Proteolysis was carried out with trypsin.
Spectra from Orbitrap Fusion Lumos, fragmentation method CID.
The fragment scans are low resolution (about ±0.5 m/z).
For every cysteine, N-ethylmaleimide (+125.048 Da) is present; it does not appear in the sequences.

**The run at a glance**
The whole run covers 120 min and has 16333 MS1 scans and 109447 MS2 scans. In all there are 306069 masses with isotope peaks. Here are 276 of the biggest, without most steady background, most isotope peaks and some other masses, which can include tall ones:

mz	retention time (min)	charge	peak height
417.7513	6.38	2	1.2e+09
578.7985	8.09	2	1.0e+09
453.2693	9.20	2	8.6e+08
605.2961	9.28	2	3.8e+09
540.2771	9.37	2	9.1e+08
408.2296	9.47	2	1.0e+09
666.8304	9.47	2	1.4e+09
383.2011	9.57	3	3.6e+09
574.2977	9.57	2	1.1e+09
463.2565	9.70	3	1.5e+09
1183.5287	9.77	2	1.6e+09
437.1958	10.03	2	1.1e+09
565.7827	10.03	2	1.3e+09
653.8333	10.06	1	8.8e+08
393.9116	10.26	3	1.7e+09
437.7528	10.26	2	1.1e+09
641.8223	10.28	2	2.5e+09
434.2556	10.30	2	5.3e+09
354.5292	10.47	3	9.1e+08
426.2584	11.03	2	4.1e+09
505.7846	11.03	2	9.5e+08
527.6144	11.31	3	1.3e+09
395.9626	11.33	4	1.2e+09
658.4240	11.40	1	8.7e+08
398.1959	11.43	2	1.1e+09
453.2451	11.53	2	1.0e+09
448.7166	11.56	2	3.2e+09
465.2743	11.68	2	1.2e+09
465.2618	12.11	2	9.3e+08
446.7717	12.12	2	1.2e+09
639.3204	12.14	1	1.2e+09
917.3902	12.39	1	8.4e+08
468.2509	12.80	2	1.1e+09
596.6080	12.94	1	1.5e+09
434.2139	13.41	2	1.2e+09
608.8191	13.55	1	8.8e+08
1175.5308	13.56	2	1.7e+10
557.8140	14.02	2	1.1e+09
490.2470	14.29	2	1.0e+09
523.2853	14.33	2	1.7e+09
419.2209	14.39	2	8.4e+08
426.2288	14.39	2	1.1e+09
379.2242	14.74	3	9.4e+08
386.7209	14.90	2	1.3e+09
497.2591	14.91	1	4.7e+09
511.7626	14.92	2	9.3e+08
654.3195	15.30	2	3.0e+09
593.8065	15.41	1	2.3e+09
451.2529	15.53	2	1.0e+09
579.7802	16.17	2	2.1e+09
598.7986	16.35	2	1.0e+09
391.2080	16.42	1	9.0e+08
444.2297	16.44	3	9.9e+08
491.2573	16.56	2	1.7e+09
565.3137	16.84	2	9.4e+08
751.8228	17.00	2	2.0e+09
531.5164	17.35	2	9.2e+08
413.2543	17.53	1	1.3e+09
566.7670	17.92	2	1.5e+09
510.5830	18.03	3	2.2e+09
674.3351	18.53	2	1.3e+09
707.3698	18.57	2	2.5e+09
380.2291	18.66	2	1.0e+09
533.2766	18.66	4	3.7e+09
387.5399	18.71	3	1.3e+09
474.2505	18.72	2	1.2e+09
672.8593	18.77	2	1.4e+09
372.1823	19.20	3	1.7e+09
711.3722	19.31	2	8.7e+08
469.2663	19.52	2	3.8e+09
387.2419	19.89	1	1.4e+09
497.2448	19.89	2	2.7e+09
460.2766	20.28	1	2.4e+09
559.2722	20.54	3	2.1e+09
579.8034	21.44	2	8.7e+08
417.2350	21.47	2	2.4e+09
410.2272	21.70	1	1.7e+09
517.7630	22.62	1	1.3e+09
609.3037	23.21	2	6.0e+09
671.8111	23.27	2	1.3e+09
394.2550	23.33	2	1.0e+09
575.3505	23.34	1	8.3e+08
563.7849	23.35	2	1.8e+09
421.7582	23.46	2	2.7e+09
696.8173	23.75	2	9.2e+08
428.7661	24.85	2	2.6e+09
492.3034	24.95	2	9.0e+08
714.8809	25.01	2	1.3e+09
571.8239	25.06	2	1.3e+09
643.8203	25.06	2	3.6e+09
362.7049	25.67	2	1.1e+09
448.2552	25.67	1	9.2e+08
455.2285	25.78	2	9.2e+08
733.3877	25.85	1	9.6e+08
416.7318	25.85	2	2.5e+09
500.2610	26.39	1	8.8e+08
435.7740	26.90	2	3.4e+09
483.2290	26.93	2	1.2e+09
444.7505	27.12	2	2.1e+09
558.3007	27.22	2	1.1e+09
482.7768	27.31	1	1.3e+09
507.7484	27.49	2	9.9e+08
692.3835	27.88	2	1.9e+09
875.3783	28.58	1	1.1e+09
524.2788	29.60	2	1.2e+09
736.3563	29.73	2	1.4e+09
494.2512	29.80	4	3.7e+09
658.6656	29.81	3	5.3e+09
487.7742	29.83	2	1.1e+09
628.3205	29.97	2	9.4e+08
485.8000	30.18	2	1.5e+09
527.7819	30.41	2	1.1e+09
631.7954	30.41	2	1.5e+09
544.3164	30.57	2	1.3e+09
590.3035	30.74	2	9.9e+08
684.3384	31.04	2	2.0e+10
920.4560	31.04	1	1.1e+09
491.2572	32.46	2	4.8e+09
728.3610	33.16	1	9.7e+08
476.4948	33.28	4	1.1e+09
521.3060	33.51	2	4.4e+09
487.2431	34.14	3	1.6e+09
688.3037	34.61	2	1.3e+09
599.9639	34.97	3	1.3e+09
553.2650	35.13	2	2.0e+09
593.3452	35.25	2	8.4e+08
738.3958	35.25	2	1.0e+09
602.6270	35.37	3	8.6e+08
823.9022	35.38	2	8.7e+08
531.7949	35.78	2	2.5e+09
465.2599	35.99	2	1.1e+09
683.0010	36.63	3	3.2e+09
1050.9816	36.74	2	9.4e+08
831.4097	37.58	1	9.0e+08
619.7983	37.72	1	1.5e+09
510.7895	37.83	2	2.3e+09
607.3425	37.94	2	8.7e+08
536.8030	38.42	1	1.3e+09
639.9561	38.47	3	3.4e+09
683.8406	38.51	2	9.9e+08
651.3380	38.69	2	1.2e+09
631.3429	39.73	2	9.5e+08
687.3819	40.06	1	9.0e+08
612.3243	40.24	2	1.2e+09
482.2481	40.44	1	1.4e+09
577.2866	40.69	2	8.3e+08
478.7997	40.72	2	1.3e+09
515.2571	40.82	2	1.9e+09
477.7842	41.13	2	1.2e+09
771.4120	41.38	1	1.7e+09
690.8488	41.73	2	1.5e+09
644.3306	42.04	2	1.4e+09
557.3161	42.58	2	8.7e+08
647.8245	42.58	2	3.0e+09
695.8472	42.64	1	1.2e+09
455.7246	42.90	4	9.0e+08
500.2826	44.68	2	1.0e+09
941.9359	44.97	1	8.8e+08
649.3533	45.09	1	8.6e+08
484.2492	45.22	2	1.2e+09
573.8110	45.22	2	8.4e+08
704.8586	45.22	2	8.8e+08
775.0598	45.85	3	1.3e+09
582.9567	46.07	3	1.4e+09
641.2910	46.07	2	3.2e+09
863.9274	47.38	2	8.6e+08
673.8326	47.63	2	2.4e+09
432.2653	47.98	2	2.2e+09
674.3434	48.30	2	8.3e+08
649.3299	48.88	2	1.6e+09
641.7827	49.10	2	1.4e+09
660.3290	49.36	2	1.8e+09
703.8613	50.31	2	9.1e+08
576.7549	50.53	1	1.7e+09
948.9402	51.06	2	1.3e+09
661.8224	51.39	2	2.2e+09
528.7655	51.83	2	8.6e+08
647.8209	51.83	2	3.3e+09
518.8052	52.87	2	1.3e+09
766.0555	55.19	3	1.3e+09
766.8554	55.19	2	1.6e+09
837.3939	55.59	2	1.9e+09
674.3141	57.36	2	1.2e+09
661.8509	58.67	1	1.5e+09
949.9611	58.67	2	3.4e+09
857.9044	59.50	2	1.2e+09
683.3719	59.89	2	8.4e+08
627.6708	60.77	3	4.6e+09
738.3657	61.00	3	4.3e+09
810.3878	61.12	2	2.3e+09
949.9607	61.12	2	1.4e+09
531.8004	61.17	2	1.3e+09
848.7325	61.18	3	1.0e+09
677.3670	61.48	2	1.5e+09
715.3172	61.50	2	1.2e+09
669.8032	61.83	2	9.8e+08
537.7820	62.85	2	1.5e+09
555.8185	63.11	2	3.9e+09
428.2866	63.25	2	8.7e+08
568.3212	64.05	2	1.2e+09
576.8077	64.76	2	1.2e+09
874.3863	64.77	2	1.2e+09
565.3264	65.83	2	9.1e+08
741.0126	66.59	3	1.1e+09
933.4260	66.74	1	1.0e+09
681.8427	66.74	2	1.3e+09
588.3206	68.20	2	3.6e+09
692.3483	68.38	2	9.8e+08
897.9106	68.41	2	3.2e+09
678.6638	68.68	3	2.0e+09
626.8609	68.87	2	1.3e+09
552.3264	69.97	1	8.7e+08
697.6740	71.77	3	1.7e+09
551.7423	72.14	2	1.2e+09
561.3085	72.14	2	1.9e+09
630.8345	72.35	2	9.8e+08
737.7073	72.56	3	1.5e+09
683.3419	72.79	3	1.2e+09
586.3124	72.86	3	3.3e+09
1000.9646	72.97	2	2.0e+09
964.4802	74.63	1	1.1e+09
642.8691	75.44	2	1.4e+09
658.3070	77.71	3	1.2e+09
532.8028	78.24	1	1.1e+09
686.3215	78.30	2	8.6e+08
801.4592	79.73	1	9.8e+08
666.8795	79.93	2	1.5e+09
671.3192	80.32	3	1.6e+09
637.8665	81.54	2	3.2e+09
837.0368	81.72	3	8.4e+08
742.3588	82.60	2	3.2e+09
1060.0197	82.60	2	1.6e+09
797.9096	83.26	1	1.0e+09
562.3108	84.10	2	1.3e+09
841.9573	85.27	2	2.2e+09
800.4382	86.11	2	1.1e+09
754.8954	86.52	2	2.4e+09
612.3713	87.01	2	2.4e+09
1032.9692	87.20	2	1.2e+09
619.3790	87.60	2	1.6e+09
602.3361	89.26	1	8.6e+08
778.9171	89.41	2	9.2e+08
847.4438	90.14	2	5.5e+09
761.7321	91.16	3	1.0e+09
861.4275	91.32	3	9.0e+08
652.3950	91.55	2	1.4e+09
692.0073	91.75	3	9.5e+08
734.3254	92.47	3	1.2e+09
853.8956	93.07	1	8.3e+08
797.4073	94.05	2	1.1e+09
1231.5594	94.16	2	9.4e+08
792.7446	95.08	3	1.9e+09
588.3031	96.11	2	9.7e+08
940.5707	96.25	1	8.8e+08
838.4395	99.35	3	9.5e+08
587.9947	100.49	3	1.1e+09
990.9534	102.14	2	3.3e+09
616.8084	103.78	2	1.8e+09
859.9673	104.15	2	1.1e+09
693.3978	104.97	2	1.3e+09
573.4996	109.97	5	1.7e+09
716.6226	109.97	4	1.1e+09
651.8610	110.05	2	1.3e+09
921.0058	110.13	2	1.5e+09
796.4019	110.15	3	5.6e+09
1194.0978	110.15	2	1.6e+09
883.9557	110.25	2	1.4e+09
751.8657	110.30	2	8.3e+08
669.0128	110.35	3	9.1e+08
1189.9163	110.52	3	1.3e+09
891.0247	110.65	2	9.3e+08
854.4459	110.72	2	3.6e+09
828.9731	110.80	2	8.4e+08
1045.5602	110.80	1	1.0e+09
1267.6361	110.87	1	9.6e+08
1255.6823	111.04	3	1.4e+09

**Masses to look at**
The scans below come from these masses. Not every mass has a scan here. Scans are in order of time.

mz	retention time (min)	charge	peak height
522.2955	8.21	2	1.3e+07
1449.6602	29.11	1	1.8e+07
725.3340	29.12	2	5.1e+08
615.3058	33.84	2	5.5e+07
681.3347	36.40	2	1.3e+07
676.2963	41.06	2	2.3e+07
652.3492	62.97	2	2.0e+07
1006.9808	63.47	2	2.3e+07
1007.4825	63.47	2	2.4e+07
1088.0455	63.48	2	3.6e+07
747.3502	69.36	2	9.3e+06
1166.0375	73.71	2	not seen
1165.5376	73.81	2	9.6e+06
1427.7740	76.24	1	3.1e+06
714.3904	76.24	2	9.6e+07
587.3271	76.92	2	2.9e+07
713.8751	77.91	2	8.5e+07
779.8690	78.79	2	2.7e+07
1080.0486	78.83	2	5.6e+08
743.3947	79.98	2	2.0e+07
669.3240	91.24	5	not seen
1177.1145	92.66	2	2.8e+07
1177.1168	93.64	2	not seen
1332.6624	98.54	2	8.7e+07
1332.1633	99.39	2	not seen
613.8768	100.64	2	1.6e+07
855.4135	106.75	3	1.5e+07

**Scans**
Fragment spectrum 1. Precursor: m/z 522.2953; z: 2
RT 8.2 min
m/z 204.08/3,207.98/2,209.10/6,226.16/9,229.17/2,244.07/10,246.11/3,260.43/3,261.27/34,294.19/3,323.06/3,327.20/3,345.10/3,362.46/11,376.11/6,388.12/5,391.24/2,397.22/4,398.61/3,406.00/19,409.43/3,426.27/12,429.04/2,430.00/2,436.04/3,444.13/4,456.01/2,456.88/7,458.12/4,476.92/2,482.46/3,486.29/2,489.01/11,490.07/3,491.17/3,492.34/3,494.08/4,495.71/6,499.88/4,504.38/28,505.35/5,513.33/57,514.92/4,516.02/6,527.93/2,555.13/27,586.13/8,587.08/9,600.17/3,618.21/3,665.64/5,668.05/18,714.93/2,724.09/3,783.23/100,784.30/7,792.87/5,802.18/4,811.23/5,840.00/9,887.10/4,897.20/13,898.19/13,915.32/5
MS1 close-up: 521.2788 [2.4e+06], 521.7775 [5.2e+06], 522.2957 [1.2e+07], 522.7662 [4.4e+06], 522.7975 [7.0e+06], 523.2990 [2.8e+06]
Rank 1: RAVVELDNK (confidence 99%)
Ions assigned: 261.27 is y2 | 376.11 is y3 | 489.01 is y4 | 618.21 is y5 | 426.27 is b4 | 555.13 is b5 | 668.05 is b6 | 783.23 is b7 | 897.20 is b8 | 244.07 is y2-NH3 | 600.17 is y5-H2O | 513.33 is precursor-H2O 2+ | 490.07 is y4 iso1 | 784.30 is b7 iso1

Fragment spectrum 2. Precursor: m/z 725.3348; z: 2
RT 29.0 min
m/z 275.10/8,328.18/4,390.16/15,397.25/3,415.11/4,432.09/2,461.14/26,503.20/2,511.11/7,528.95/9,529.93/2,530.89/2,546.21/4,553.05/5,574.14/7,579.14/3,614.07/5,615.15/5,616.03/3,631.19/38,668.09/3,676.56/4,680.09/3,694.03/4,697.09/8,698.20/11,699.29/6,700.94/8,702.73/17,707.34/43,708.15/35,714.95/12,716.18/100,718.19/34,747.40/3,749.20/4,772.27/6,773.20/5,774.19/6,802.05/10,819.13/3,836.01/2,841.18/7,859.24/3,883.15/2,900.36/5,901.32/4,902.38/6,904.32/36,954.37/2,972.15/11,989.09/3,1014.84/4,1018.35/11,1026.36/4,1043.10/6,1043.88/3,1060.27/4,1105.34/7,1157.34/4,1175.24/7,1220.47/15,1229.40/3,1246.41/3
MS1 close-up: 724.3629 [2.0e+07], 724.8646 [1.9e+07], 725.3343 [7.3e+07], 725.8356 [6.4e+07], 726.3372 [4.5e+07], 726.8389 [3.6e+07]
Rank 1: QTDSNWSGLADAGK (confidence 99%)
Ions assigned: 275.10 is y3 | 390.16 is y4 | 461.14 is y5 | 574.14 is y6 | 631.19 is y7 | 718.19 is y8 | 904.32 is y9 | 1018.35 is y10 | 1105.34 is y11 | 1220.47 is y12 | 432.09 is b4 | 546.21 is b5 | 819.13 is b7 | 1060.27 is b10 | 1175.24 is b11 | 1246.41 is b12 | 415.11 is b4-NH3 | 528.95 is b5-NH3 | 802.05 is b7-NH3 | 859.24 is b8-NH3 | 972.15 is b9-NH3 | 1157.34 is b11-H2O | 1229.40 is b12-NH3 | 716.18 is precursor-H2O 2+ | 529.93 is b5-NH3 iso1

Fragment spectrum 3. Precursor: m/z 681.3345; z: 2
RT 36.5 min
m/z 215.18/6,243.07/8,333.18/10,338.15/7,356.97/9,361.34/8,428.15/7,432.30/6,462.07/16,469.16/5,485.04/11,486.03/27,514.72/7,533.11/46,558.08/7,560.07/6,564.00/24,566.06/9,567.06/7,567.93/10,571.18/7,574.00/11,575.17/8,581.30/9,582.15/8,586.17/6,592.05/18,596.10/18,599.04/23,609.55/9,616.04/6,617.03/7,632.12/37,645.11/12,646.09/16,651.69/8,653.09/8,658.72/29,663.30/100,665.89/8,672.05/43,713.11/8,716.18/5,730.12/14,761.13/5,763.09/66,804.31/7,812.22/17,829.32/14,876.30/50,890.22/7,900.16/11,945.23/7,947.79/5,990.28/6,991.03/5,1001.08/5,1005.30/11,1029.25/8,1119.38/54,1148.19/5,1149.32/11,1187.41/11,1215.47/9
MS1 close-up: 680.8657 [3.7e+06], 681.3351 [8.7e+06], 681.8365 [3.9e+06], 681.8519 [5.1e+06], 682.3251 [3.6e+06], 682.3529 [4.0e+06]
Rank 1: IENELMVAEGEK (confidence 99%)
Ions assigned: 333.18 is y3 | 462.07 is y4 | 533.11 is y5 | 632.12 is y6 | 763.09 is y7 | 876.30 is y8 | 1005.30 is y9 | 1119.38 is y10 | 560.07 is y10 2+ | 243.07 is b2 | 356.97 is b3 | 486.03 is b4 | 599.04 is b5 | 730.12 is b6 | 829.32 is b7 | 900.16 is b8 | 1029.25 is b9 | 1215.47 is b11 | 469.16 is b4-NH3 | 713.11 is b6-NH3 | 812.22 is b7-NH3 | 571.18 is a5 | 1187.41 is a11 | 672.05 is precursor-H2O 2+

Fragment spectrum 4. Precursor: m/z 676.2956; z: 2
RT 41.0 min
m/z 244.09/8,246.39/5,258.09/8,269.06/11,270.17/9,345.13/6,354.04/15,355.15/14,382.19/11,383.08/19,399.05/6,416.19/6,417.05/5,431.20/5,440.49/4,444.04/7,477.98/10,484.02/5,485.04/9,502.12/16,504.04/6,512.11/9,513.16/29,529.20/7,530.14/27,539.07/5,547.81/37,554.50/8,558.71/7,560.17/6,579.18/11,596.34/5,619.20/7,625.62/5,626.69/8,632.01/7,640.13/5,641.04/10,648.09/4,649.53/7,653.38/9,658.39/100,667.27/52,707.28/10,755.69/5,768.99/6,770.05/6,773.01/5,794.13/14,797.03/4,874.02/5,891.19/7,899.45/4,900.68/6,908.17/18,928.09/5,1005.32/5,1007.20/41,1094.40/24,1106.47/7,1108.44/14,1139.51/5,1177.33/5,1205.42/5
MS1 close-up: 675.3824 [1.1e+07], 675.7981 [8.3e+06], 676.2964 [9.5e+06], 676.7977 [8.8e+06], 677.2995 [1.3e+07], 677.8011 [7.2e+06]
Rank 1: AWWNSQTGMDR (confidence 99%)
Ions assigned: 579.18 is y5 | 707.28 is y6 | 354.04 is y6 2+ | 1094.40 is y9 | 547.81 is y9 2+ | 641.04 is y10 2+ | 258.09 is b2 | 444.04 is b3 | 1177.33 is b10 | 416.19 is a3 | 530.14 is a4 | 667.27 is precursor-H2O 2+

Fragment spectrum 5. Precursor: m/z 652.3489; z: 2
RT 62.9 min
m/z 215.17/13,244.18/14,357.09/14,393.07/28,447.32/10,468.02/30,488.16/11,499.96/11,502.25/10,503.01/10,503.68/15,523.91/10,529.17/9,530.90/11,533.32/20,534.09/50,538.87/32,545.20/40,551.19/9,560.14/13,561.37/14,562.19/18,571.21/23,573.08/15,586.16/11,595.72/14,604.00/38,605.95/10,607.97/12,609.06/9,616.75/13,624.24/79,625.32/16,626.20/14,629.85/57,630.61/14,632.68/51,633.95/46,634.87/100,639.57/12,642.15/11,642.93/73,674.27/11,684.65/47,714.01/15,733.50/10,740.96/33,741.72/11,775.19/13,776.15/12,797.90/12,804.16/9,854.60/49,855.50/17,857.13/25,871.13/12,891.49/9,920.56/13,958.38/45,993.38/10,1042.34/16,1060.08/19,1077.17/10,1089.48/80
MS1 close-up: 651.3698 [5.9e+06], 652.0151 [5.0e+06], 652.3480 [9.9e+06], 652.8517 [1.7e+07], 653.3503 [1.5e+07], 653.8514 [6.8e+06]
Rank 1: TLMTNLGESLPK (confidence 99%)
Ions assigned: 357.09 is y3 | 573.08 is y5 | 629.85 is y6 | 857.13 is y8 | 958.38 is y9 | 1089.48 is y10 | 545.20 is y10 2+ | 1060.08 is b10 | 714.01 is b7-NH3 | 1042.34 is b10-H2O | 642.93 is precursor-H2O 2+

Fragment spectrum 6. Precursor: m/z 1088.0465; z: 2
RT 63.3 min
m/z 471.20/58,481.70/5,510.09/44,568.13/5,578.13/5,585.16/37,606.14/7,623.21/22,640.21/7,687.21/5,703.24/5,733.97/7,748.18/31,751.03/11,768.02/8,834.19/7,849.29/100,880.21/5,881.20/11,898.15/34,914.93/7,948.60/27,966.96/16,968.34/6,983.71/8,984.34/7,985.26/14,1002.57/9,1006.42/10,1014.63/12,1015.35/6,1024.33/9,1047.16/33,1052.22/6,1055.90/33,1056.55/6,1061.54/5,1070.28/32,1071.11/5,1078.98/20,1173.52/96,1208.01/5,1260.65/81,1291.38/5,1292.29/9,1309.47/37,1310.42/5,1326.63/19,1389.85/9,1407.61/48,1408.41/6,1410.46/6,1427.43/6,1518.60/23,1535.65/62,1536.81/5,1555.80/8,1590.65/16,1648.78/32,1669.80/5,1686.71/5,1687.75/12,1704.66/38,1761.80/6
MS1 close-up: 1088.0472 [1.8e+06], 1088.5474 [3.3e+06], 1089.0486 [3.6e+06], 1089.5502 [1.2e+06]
Rank 1: QNGNLLQM[+15.9949]SPQVTYNPNLK (confidence 99%)
Ions assigned: 471.20 is y4 | 585.16 is y5 | 748.18 is y6 | 849.29 is y7 | 948.60 is y8 | 1173.52 is y10 | 1260.65 is y11 | 1407.61 is y12 | 1535.65 is y13 | 1648.78 is y14 | 1761.80 is y15 | 881.20 is y15 2+ | 966.96 is y17 2+ | 1024.33 is y18 2+ | 640.21 is b6 | 1002.57 is b9 | 1326.63 is b12 | 1590.65 is b14 | 1704.66 is b15 | 568.13 is y5-NH3 | 1518.60 is y13-NH3 | 510.09 is b5-NH3 | 623.21 is b6-NH3 | 984.34 is b9-H2O | 985.26 is b9-NH3 | 1410.46 is b13-NH3 | 1686.71 is b15-H2O | 1687.75 is b15-NH3 | 1078.98 is precursor-H2O 2+ | 1536.81 is y13 iso1

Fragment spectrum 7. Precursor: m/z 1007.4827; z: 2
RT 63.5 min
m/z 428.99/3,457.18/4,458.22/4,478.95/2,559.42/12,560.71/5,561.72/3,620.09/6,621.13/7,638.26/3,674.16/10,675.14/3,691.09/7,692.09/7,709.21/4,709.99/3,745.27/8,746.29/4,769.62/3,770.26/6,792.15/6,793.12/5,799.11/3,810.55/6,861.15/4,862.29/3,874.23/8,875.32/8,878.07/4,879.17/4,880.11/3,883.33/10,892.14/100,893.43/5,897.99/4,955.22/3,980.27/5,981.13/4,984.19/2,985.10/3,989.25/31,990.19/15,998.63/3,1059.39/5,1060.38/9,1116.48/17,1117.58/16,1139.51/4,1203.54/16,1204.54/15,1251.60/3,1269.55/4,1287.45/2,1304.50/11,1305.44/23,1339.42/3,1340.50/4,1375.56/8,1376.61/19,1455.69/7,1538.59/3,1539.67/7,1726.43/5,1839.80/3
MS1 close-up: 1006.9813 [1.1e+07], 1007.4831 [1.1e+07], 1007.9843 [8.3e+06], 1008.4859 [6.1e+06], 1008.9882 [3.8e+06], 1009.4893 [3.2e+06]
Rank 1: ETPFYATSGGQEADTGIIR via the M+1 peak (confidence 90%); or ETPFYATSGGQ[+0.9840]EADTGIIR (confidence 10%)
Ions assigned, assuming the first: 458.22 is y4 | 559.42 is y5 | 674.16 is y6 | 745.27 is y7 | 874.23 is y8 | 1059.39 is y10 | 1116.48 is y11 | 1203.54 is y12 | 1304.50 is y13 | 1375.56 is y14 | 892.14 is y17 2+ | 638.26 is b5 | 709.21 is b6 | 1139.51 is b11 | 1339.42 is b13 | 1287.45 is y13-NH3 | 457.18 is b4-H2O | 620.09 is b5-H2O | 621.13 is b5-NH3 | 792.15 is b7-H2O | 883.33 is y17-H2O 2+ or y17-NH3 2+ | 675.14 is y6 iso1 | 746.29 is y7 iso1 | 1204.54 is y12 iso1

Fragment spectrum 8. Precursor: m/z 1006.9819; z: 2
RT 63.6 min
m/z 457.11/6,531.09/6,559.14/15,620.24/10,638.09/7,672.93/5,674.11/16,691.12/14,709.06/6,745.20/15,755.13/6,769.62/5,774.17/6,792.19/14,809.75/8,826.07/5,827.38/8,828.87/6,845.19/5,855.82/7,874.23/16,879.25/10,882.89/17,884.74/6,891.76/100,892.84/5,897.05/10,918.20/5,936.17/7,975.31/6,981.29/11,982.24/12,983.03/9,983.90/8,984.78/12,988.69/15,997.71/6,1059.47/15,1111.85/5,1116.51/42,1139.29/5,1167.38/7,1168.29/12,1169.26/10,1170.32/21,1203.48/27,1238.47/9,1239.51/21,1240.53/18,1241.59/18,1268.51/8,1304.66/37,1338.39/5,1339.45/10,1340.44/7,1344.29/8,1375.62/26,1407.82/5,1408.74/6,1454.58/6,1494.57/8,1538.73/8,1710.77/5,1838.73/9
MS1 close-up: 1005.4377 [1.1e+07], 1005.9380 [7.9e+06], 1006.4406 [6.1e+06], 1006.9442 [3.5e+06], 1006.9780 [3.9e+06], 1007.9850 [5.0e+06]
Rank 1: ETPFYATSGGQEADTGIIR (confidence 99%)
Ions assigned: 559.14 is y5 | 674.11 is y6 | 745.20 is y7 | 874.23 is y8 | 1059.47 is y10 | 1116.51 is y11 | 1203.48 is y12 | 1304.66 is y13 | 1375.62 is y14 | 1538.73 is y15 | 891.76 is y17 2+ | 638.09 is b5 | 709.06 is b6 | 897.05 is b8 | 1139.29 is b11 | 1268.51 is b12 | 1339.45 is b13 | 1454.58 is b14 | 1838.73 is b18 | 882.89 is y17-H2O 2+ | 457.11 is b4-H2O | 620.24 is b5-H2O | 691.12 is b6-H2O | 792.19 is b7-H2O | 879.25 is b8-H2O | 936.17 is b9-H2O | 1340.44 is b13 iso1

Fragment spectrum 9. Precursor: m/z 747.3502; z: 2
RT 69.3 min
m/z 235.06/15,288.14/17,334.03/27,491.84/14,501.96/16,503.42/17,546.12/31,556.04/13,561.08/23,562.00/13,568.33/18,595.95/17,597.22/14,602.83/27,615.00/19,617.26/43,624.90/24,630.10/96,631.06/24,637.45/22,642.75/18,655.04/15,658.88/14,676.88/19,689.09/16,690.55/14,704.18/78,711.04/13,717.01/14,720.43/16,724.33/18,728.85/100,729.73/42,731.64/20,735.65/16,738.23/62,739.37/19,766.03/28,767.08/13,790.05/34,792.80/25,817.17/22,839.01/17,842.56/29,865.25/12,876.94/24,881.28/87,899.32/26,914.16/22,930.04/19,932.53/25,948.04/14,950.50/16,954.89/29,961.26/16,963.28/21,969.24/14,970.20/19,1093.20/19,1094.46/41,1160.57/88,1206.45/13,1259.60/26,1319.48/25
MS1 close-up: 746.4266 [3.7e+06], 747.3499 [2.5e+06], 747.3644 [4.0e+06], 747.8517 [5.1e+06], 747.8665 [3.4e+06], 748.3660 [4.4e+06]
Rank 1: AYVCDLSAEEIR (confidence 99%)
Ions assigned: 288.14 is y2 | 546.12 is y4 | 617.26 is y5 | 704.18 is y6 | 817.17 is y7 | 932.53 is y8 | 1160.57 is y9 | 1259.60 is y10 | 630.10 is y10 2+ | 235.06 is b2 | 334.03 is b3 | 790.05 is b6 | 1206.45 is b10 | 1319.48 is b11 | 738.23 is precursor-H2O 2+

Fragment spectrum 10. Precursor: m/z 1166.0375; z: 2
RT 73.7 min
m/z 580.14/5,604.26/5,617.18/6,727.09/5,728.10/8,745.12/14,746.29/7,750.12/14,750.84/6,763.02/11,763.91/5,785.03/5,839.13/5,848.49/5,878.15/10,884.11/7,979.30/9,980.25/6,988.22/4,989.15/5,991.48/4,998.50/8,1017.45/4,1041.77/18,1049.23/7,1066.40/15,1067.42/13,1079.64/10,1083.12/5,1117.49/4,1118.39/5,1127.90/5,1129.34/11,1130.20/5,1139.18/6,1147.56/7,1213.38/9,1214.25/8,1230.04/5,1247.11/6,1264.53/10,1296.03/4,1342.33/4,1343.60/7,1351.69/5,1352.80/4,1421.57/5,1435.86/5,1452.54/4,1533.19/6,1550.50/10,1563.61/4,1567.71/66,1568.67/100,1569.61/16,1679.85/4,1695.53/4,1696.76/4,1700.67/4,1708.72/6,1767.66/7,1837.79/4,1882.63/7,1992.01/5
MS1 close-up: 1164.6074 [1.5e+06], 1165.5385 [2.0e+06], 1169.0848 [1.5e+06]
Rank 1: TFSLDAQPQEFSTQQQGDFR via the M+1 peak (confidence 95%)
Ions assigned: 750.12 is y6 | 878.15 is y7 | 979.30 is y8 | 1066.40 is y9 | 1213.38 is y10 | 1342.33 is y11 | 1567.71 is y13 | 1695.53 is y14 | 848.49 is y14 2+ | 1041.77 is y18 2+ | 763.02 is b7 | 988.22 is b9 | 1117.49 is b10 | 1264.53 is b11 | 1708.72 is b15 | 604.26 is y5-H2O | 1049.23 is y9-NH3 | 1550.50 is y13-NH3 | 617.18 is b6-H2O | 745.12 is b7-H2O | 1563.61 is b14-NH3 | 763.91 is b7 iso1 | 980.25 is y8 iso1 | 1214.25 is y10 iso1

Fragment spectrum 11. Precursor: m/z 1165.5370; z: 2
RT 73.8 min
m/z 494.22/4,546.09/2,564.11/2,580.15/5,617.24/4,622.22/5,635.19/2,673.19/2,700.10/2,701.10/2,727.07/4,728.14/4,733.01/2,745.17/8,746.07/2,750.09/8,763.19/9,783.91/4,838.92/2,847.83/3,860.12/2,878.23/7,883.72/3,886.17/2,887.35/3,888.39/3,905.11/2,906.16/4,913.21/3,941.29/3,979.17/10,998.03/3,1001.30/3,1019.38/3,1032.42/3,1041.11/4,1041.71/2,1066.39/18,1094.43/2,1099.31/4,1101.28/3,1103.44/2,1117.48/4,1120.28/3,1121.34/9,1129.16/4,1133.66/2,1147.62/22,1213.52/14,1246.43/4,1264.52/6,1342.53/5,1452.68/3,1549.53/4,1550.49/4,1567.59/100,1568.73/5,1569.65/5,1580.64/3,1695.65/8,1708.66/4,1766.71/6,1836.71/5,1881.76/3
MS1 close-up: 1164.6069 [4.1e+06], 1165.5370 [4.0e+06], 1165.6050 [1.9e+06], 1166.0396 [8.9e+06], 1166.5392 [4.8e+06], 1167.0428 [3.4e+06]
Rank 1: TFSLDAQPQEFSTQQQGDFR (confidence 99%)
Ions assigned: 494.22 is y4 | 622.22 is y5 | 750.09 is y6 | 878.23 is y7 | 979.17 is y8 | 1066.39 is y9 | 1213.52 is y10 | 1342.53 is y11 | 1567.59 is y13 | 1695.65 is y14 | 1766.71 is y15 | 1881.76 is y16 | 941.29 is y16 2+ | 998.03 is y17 2+ | 564.11 is b5 | 635.19 is b6 | 763.19 is b7 | 1117.48 is b10 | 1264.52 is b11 | 1580.64 is b14 | 1708.66 is b15 | 1836.71 is b16 | 1549.53 is y13-H2O | 1550.49 is y13-NH3 | 546.09 is b5-H2O | 617.24 is b6-H2O | 745.17 is b7-H2O | 1099.31 is b10-H2O | 1246.43 is b11-H2O | 746.07 is b7-H2O iso1 | 1568.73 is y13 iso1

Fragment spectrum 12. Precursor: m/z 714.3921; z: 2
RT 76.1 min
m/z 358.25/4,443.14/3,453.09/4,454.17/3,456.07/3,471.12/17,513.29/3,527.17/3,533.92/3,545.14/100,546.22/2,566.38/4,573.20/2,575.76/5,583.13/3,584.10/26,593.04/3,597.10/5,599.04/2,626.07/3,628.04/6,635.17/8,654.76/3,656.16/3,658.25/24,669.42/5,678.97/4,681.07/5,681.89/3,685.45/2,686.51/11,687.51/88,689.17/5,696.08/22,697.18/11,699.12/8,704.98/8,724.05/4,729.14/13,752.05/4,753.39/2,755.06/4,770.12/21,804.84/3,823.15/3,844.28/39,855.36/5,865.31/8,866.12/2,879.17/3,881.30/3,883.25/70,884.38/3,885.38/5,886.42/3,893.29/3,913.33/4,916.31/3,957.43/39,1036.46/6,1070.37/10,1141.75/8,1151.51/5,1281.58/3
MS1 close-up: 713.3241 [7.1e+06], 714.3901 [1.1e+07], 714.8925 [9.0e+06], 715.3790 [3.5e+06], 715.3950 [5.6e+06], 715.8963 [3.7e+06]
Rank 1: SAQALIDAIPDSVK (confidence 99%)
Ions assigned: 545.14 is y5 | 658.25 is y6 | 729.14 is y7 | 844.28 is y8 | 957.43 is y9 | 1070.37 is y10 | 635.17 is y12 2+ | 471.12 is b5 | 584.10 is b6 | 699.12 is b7 | 770.12 is b8 | 883.25 is b9 | 1281.58 is b13 | 453.09 is b5-H2O | 865.31 is b9-H2O | 443.14 is a5 | 855.36 is a9 | 704.98 is precursor-H2O 2+ | 546.22 is y5 iso1 | 866.12 is b9-H2O iso1 | 884.38 is b9 iso1

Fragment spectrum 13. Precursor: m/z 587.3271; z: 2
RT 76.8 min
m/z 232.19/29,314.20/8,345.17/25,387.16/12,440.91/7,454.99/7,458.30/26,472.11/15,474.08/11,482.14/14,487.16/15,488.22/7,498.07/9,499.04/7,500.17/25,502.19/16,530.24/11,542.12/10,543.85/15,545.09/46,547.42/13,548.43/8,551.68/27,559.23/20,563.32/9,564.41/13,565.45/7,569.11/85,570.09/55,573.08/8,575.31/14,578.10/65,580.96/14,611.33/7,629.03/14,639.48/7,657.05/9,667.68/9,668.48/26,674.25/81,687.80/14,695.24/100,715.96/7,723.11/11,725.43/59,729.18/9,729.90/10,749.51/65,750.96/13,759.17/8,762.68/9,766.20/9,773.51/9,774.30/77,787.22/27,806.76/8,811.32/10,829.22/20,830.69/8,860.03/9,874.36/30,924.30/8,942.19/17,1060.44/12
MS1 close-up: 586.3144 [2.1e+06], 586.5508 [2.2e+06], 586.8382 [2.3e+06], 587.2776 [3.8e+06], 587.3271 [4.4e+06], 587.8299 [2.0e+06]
Rank 1: LGESLESLIGR (confidence 99%)
Ions assigned: 232.19 is y2 | 345.17 is y3 | 458.30 is y4 | 545.09 is y5 | 674.25 is y6 | 787.22 is y7 | 874.36 is y8 | 502.19 is y9 2+ | 1060.44 is y10 | 387.16 is b4 | 500.17 is b5 | 629.03 is b6 | 829.22 is b8 | 942.19 is b9 | 482.14 is b5-H2O | 611.33 is b6-H2O | 811.32 is b8-H2O | 924.30 is b9-H2O | 578.10 is precursor-H2O 2+

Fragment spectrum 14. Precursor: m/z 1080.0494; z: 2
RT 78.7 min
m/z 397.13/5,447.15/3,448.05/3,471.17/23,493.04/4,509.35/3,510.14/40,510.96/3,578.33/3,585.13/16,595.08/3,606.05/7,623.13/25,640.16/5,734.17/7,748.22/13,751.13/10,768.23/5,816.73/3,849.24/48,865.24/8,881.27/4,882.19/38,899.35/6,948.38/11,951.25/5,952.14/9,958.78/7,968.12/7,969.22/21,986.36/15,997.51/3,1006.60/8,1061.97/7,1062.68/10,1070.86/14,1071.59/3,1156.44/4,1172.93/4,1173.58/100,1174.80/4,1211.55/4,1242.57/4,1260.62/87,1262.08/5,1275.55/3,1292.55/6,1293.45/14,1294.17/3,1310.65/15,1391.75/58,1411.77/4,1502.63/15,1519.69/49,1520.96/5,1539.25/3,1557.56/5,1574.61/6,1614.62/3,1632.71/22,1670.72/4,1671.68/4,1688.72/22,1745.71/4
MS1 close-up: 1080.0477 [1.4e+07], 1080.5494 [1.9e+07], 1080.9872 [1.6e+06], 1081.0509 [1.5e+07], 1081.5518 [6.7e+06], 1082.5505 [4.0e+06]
Compared with scan 6, the neutral mass is about 15.99 Da lighter. Shared peaks include scan 6's b6, y4, y5, y6, y7, y8, y10 and y11. Moved by the same mass: scan 6's b9 to 986.36, b12 to 1310.65, b14 to 1574.61, b15 to 1688.72, y12 to 1391.75.
Rank 1: QNGNLLQMSPQVTYNPNLK (confidence 99%)
Ions assigned: 471.17 is y4 | 585.13 is y5 | 748.22 is y6 | 849.24 is y7 | 948.38 is y8 | 1173.58 is y10 | 1260.62 is y11 | 1391.75 is y12 | 1519.69 is y13 | 1632.71 is y14 | 816.73 is y14 2+ | 1745.71 is y15 | 640.16 is b6 | 768.23 is b7 | 899.35 is b8 | 986.36 is b9 | 1211.55 is b11 | 1310.65 is b12 | 1411.77 is b13 | 1574.61 is b14 | 1688.72 is b15 | 1156.44 is y10-NH3 | 1242.57 is y11-H2O | 1502.63 is y13-NH3 | 1614.62 is y14-H2O | 397.13 is b4-NH3 | 510.14 is b5-NH3 | 623.13 is b6-NH3 | 751.13 is b7-NH3 | 881.27 is b8-H2O | 882.19 is b8-NH3 | 969.22 is b9-NH3 | 1292.55 is b12-H2O | 1293.45 is b12-NH3 | 1557.56 is b14-NH3 | 1670.72 is b15-H2O | 1070.86 is precursor-H2O 2+ | 510.96 is b5-NH3 iso1

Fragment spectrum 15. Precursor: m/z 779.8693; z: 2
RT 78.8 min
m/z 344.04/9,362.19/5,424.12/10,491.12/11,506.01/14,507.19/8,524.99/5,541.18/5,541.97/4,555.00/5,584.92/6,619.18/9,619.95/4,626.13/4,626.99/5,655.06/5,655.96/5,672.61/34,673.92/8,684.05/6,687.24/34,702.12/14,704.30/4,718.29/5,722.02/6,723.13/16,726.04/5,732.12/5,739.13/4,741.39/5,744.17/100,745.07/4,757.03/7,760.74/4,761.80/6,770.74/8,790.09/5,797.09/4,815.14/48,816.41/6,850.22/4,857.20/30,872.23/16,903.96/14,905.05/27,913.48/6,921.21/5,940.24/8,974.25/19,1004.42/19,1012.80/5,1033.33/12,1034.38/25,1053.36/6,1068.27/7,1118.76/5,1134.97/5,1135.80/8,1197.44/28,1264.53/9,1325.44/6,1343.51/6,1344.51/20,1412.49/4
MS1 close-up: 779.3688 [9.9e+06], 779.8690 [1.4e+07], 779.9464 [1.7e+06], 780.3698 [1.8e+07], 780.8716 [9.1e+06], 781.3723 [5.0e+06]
Rank 1: MYEMFLGPVEQSK (confidence 99%)
Ions assigned: 362.19 is y3 | 491.12 is y4 | 687.24 is y6 | 744.17 is y7 | 857.20 is y8 | 1004.42 is y9 | 1264.53 is y11 | 424.12 is b3 | 555.00 is b4 | 702.12 is b5 | 815.14 is b6 | 872.23 is b7 | 1068.27 is b9 | 1197.44 is b10 | 1325.44 is b11 | 1412.49 is b12 | 684.05 is b5-H2O | 344.04 is y3-H2O or y6 2+ | 770.74 is precursor-H2O 2+ | 745.07 is y7 iso1

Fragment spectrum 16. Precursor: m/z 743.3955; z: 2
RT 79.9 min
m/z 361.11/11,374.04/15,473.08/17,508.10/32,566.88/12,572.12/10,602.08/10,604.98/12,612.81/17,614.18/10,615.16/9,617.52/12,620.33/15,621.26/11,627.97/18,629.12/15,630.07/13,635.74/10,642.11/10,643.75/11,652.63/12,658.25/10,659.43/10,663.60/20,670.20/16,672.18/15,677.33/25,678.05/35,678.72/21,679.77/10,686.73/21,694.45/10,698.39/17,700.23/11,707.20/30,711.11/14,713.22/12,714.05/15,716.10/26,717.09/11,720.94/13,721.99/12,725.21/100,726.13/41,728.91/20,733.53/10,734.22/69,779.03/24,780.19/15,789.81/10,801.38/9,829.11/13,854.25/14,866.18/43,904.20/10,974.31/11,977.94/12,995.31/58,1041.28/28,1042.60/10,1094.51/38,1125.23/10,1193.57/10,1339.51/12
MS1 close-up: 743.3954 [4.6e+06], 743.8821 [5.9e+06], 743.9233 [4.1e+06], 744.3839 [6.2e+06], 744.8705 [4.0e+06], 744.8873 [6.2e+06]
Rank 1: EYVVESTGLFLTK (confidence 99%)
Ions assigned: 361.11 is y3 | 508.10 is y4 | 678.05 is y6 | 866.18 is y8 | 995.31 is y9 | 1094.51 is y10 | 1193.57 is y11 | 678.72 is y12 2+ | 707.20 is b6 | 1125.23 is b10 | 1339.51 is b12 | 374.04 is b3-H2O | 473.08 is b4-H2O | 602.08 is b5-H2O | 734.22 is precursor-H2O 2+

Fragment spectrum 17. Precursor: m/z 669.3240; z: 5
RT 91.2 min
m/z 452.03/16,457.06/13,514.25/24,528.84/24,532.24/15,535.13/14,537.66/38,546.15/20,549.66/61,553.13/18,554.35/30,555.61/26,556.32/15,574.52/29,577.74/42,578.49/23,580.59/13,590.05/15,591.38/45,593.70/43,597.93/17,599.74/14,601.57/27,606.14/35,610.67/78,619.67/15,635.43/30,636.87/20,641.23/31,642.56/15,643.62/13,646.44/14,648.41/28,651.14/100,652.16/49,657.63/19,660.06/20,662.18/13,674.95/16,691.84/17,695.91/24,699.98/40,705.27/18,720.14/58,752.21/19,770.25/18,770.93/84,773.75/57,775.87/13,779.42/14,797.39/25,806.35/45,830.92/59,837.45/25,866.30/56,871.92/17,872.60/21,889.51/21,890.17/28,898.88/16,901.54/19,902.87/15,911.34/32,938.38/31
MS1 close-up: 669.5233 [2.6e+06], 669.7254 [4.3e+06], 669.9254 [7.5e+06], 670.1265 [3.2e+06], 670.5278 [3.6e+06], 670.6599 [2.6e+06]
Rank 1: NETHNHPTEIEPFGGAATCLGGAIRDPLSGR (confidence 90%)
Ions assigned: 806.35 is y15 2+ | 898.88 is y18 2+ | 830.92 is b15 2+ | 866.30 is b16 2+

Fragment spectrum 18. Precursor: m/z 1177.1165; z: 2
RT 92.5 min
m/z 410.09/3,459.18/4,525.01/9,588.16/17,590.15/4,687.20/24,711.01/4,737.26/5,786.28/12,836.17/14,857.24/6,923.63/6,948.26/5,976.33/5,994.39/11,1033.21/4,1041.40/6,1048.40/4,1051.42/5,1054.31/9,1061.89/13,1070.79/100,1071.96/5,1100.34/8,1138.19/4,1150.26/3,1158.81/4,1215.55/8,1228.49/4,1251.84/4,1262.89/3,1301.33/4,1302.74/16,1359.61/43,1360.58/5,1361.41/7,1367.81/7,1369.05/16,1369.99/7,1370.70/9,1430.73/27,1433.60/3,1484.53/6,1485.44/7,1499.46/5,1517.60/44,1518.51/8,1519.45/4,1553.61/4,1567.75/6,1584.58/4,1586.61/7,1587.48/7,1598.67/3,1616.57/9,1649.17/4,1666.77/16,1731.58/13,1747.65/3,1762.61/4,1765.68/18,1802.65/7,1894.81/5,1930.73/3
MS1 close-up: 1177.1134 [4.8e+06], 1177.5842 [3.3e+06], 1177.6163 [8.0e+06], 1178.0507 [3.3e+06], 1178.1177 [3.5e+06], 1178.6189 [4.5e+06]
Rank 1: VLPIQADVSAGSDNEAVVENVVK (confidence 99%)
Ions assigned: 459.18 is y4 | 588.16 is y5 | 687.20 is y6 | 786.28 is y7 | 857.24 is y8 | 1100.34 is y10 | 1215.55 is y11 | 1302.74 is y12 | 1359.61 is y13 | 1430.73 is y14 | 1517.60 is y15 | 1616.57 is y16 | 1731.58 is y17 | 1802.65 is y18 | 1930.73 is y19 | 1070.79 is y21 2+ | 737.26 is b7 | 836.17 is b8 | 994.39 is b10 | 1051.42 is b11 | 1567.75 is b16 | 1666.77 is b17 | 1765.68 is b18 | 1894.81 is b19 | 1499.46 is y15-H2O | 1598.67 is y16-H2O | 1061.89 is y21-H2O 2+ | 976.33 is b10-H2O | 1747.65 is b18-H2O | 1360.58 is y13 iso1 | 1518.51 is y15 iso1

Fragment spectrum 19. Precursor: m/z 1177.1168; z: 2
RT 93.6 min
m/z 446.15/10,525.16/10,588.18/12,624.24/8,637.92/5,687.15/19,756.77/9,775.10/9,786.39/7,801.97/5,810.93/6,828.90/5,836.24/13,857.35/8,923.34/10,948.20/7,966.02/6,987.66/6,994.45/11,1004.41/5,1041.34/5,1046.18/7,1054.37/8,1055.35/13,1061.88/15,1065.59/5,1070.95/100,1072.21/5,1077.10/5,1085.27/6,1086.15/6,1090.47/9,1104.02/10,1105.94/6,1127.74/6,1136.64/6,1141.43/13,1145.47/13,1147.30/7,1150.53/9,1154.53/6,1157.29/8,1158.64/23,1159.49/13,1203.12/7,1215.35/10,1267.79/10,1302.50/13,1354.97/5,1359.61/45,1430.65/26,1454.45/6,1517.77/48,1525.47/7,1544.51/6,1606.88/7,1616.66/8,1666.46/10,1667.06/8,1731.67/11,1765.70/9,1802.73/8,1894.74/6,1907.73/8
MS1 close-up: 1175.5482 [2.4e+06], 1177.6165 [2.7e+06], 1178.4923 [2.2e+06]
Same precursor as scan 18. Shared peaks include that scan's y12, y13, y14, y15, y16, y17, y18 and y21 2+.
Rank 1: VLPIQADVSAGSDNEAVVENVVK (confidence 99%)
Ions assigned: 588.18 is y5 | 687.15 is y6 | 786.39 is y7 | 857.35 is y8 | 1215.35 is y11 | 1302.50 is y12 | 1359.61 is y13 | 1430.65 is y14 | 1517.77 is y15 | 1616.66 is y16 | 1731.67 is y17 | 1802.73 is y18 | 966.02 is y19 2+ | 1070.95 is y21 2+ | 1127.74 is y22 2+ | 836.24 is b8 | 923.34 is b9 | 994.45 is b10 | 1666.46 is b17 | 1765.70 is b18 | 1894.74 is b19 | 1061.88 is y21-H2O 2+

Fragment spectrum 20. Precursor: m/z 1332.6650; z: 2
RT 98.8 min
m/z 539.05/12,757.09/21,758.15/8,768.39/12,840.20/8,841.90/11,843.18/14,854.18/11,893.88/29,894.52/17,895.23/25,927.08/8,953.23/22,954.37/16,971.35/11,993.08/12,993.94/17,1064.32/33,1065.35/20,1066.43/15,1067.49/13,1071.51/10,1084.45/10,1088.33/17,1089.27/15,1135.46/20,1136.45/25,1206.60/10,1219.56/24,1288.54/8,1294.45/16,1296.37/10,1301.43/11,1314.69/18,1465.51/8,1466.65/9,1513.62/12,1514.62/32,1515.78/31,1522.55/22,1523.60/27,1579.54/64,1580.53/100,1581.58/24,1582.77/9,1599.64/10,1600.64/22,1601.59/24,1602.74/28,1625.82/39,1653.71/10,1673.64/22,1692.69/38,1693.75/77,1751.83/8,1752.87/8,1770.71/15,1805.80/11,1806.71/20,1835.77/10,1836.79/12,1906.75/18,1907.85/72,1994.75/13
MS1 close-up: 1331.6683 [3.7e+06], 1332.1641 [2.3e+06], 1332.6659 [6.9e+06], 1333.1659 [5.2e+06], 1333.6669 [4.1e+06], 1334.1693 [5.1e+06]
Rank 1: ALADTDAVTIIGGGDSAAAVNQLGYGDK via the M+1 peak (confidence 90%)
Ions assigned: 539.05 is y5 | 1064.32 is y10 | 1135.46 is y11 | 1206.60 is y12 | 1465.51 is y15 | 1522.55 is y16 | 1579.54 is y17 | 1692.69 is y18 | 1805.80 is y19 | 1906.75 is y20 | 757.09 is b8 | 971.35 is b10 | 1084.45 is b11 | 1599.64 is b18 | 1288.54 is y27-NH3 2+ | 840.20 is b9-H2O | 1994.75 is b22-NH3 | 758.15 is b8 iso1 | 1065.35 is y10 iso1 | 1466.65 is y15 iso1

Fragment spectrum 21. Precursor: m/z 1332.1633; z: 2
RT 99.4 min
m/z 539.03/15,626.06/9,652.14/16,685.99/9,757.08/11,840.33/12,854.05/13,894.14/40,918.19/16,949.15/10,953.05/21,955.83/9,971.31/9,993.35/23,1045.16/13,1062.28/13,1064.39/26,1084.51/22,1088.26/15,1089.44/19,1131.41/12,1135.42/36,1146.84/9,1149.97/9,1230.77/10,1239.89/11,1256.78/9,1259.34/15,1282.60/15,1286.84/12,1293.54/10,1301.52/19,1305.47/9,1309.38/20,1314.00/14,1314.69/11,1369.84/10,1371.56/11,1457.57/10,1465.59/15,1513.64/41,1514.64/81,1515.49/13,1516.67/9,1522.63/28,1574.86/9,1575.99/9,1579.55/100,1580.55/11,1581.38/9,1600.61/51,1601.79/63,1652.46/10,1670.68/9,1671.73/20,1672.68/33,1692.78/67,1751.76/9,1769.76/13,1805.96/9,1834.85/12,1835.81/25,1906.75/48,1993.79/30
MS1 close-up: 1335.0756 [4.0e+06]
Rank 1: ALADTDAVTIIGGGDSAAAVNQLGYGDK (confidence 99%)
Ions assigned: 539.03 is y5 | 652.14 is y6 | 894.14 is y8 | 993.35 is y9 | 1064.39 is y10 | 1135.42 is y11 | 1293.54 is y13 | 1465.59 is y15 | 1522.63 is y16 | 1579.55 is y17 | 1692.78 is y18 | 1906.75 is y20 | 1146.84 is y24 2+ | 1239.89 is y26 2+ | 971.31 is b10 | 1084.51 is b11 | 1457.57 is b16 | 1670.68 is b19 | 1769.76 is b20 | 840.33 is b9-H2O | 1751.76 is b20-H2O | 1993.79 is b22-H2O | 1580.55 is y17 iso1

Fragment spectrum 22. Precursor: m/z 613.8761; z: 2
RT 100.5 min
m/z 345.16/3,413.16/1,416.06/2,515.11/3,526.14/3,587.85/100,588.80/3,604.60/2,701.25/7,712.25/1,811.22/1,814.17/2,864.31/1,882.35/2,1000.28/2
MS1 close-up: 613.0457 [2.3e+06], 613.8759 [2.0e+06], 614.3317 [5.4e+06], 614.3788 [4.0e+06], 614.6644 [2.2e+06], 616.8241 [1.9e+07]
Rank 1: LLDAISVVAGIR (confidence 99%)
Ions assigned: 345.16 is y3 | 416.06 is y4 | 515.11 is y5 | 701.25 is y7 | 814.17 is y8 | 413.16 is b4 | 526.14 is b5 | 712.25 is b7 | 882.35 is b9 | 864.31 is b9-H2O | 604.60 is precursor-H2O 2+

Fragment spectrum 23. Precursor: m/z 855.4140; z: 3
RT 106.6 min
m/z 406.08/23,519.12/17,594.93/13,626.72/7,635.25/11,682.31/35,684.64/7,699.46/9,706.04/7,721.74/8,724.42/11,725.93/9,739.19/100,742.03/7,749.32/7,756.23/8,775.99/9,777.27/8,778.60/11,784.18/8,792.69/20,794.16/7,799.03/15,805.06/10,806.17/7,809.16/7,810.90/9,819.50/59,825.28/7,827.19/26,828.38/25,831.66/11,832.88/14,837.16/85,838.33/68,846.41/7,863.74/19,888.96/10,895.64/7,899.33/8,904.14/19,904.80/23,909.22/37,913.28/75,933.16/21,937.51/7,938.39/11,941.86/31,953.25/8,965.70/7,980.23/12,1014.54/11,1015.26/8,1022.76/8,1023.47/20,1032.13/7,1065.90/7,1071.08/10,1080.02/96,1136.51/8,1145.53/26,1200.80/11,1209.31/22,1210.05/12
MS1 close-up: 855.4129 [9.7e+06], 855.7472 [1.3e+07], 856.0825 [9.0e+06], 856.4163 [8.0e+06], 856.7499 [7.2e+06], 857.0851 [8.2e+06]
Rank 1: AHCSNVGVTQFVDTAAVGYLMQK (confidence 99%)
Ions assigned: 406.08 is y3 | 519.12 is y4 | 682.31 is y5 | 739.19 is y6 | 838.33 is y7 | 909.22 is y8 | 721.74 is y13 2+ | 794.16 is b7 | 635.25 is b11 2+ | 684.64 is b12 2+ | 792.69 is b14 2+ | 863.74 is b16 2+ | 913.28 is b17 2+ | 941.86 is b18 2+ | 1023.47 is b19 2+ | 1080.02 is b20 2+ | 1145.53 is b21 2+ | 1209.31 is b22 2+ | 819.50 is b15-H2O 2+ | 1014.54 is b19-H2O 2+ | 1071.08 is b20-H2O 2+ | 1136.51 is b21-H2O 2+

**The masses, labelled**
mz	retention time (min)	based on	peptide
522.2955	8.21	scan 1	RAVVELDNK
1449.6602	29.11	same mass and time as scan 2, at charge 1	QTDSNWSGLADAGK
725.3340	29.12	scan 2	QTDSNWSGLADAGK
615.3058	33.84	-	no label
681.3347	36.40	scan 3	IENELMVAEGEK
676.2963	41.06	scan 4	AWWNSQTGMDR
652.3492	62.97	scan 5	TLMTNLGESLPK
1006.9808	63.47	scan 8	ETPFYATSGGQEADTGIIR
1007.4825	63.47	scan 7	ETPFYATSGGQEADTGIIR via the M+1 peak
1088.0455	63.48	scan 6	QNGNLLQM[+15.9949]SPQVTYNPNLK
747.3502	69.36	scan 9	AYVCDLSAEEIR
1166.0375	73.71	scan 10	TFSLDAQPQEFSTQQQGDFR via the M+1 peak
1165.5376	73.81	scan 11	TFSLDAQPQEFSTQQQGDFR
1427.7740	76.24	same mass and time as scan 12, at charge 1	SAQALIDAIPDSVK
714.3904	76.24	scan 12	SAQALIDAIPDSVK
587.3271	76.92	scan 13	LGESLESLIGR
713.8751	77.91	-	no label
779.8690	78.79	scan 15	MYEMFLGPVEQSK
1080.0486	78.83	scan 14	QNGNLLQMSPQVTYNPNLK
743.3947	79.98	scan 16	EYVVESTGLFLTK
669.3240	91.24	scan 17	NETHNHPTEIEPFGGAATCLGGAIRDPLSGR
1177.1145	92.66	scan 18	VLPIQADVSAGSDNEAVVENVVK
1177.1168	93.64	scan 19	VLPIQADVSAGSDNEAVVENVVK
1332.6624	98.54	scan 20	ALADTDAVTIIGGGDSAAAVNQLGYGDK via the M+1 peak
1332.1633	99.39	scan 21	ALADTDAVTIIGGGDSAAAVNQLGYGDK
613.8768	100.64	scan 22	LLDAISVVAGIR
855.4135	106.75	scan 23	AHCSNVGVTQFVDTAAVGYLMQK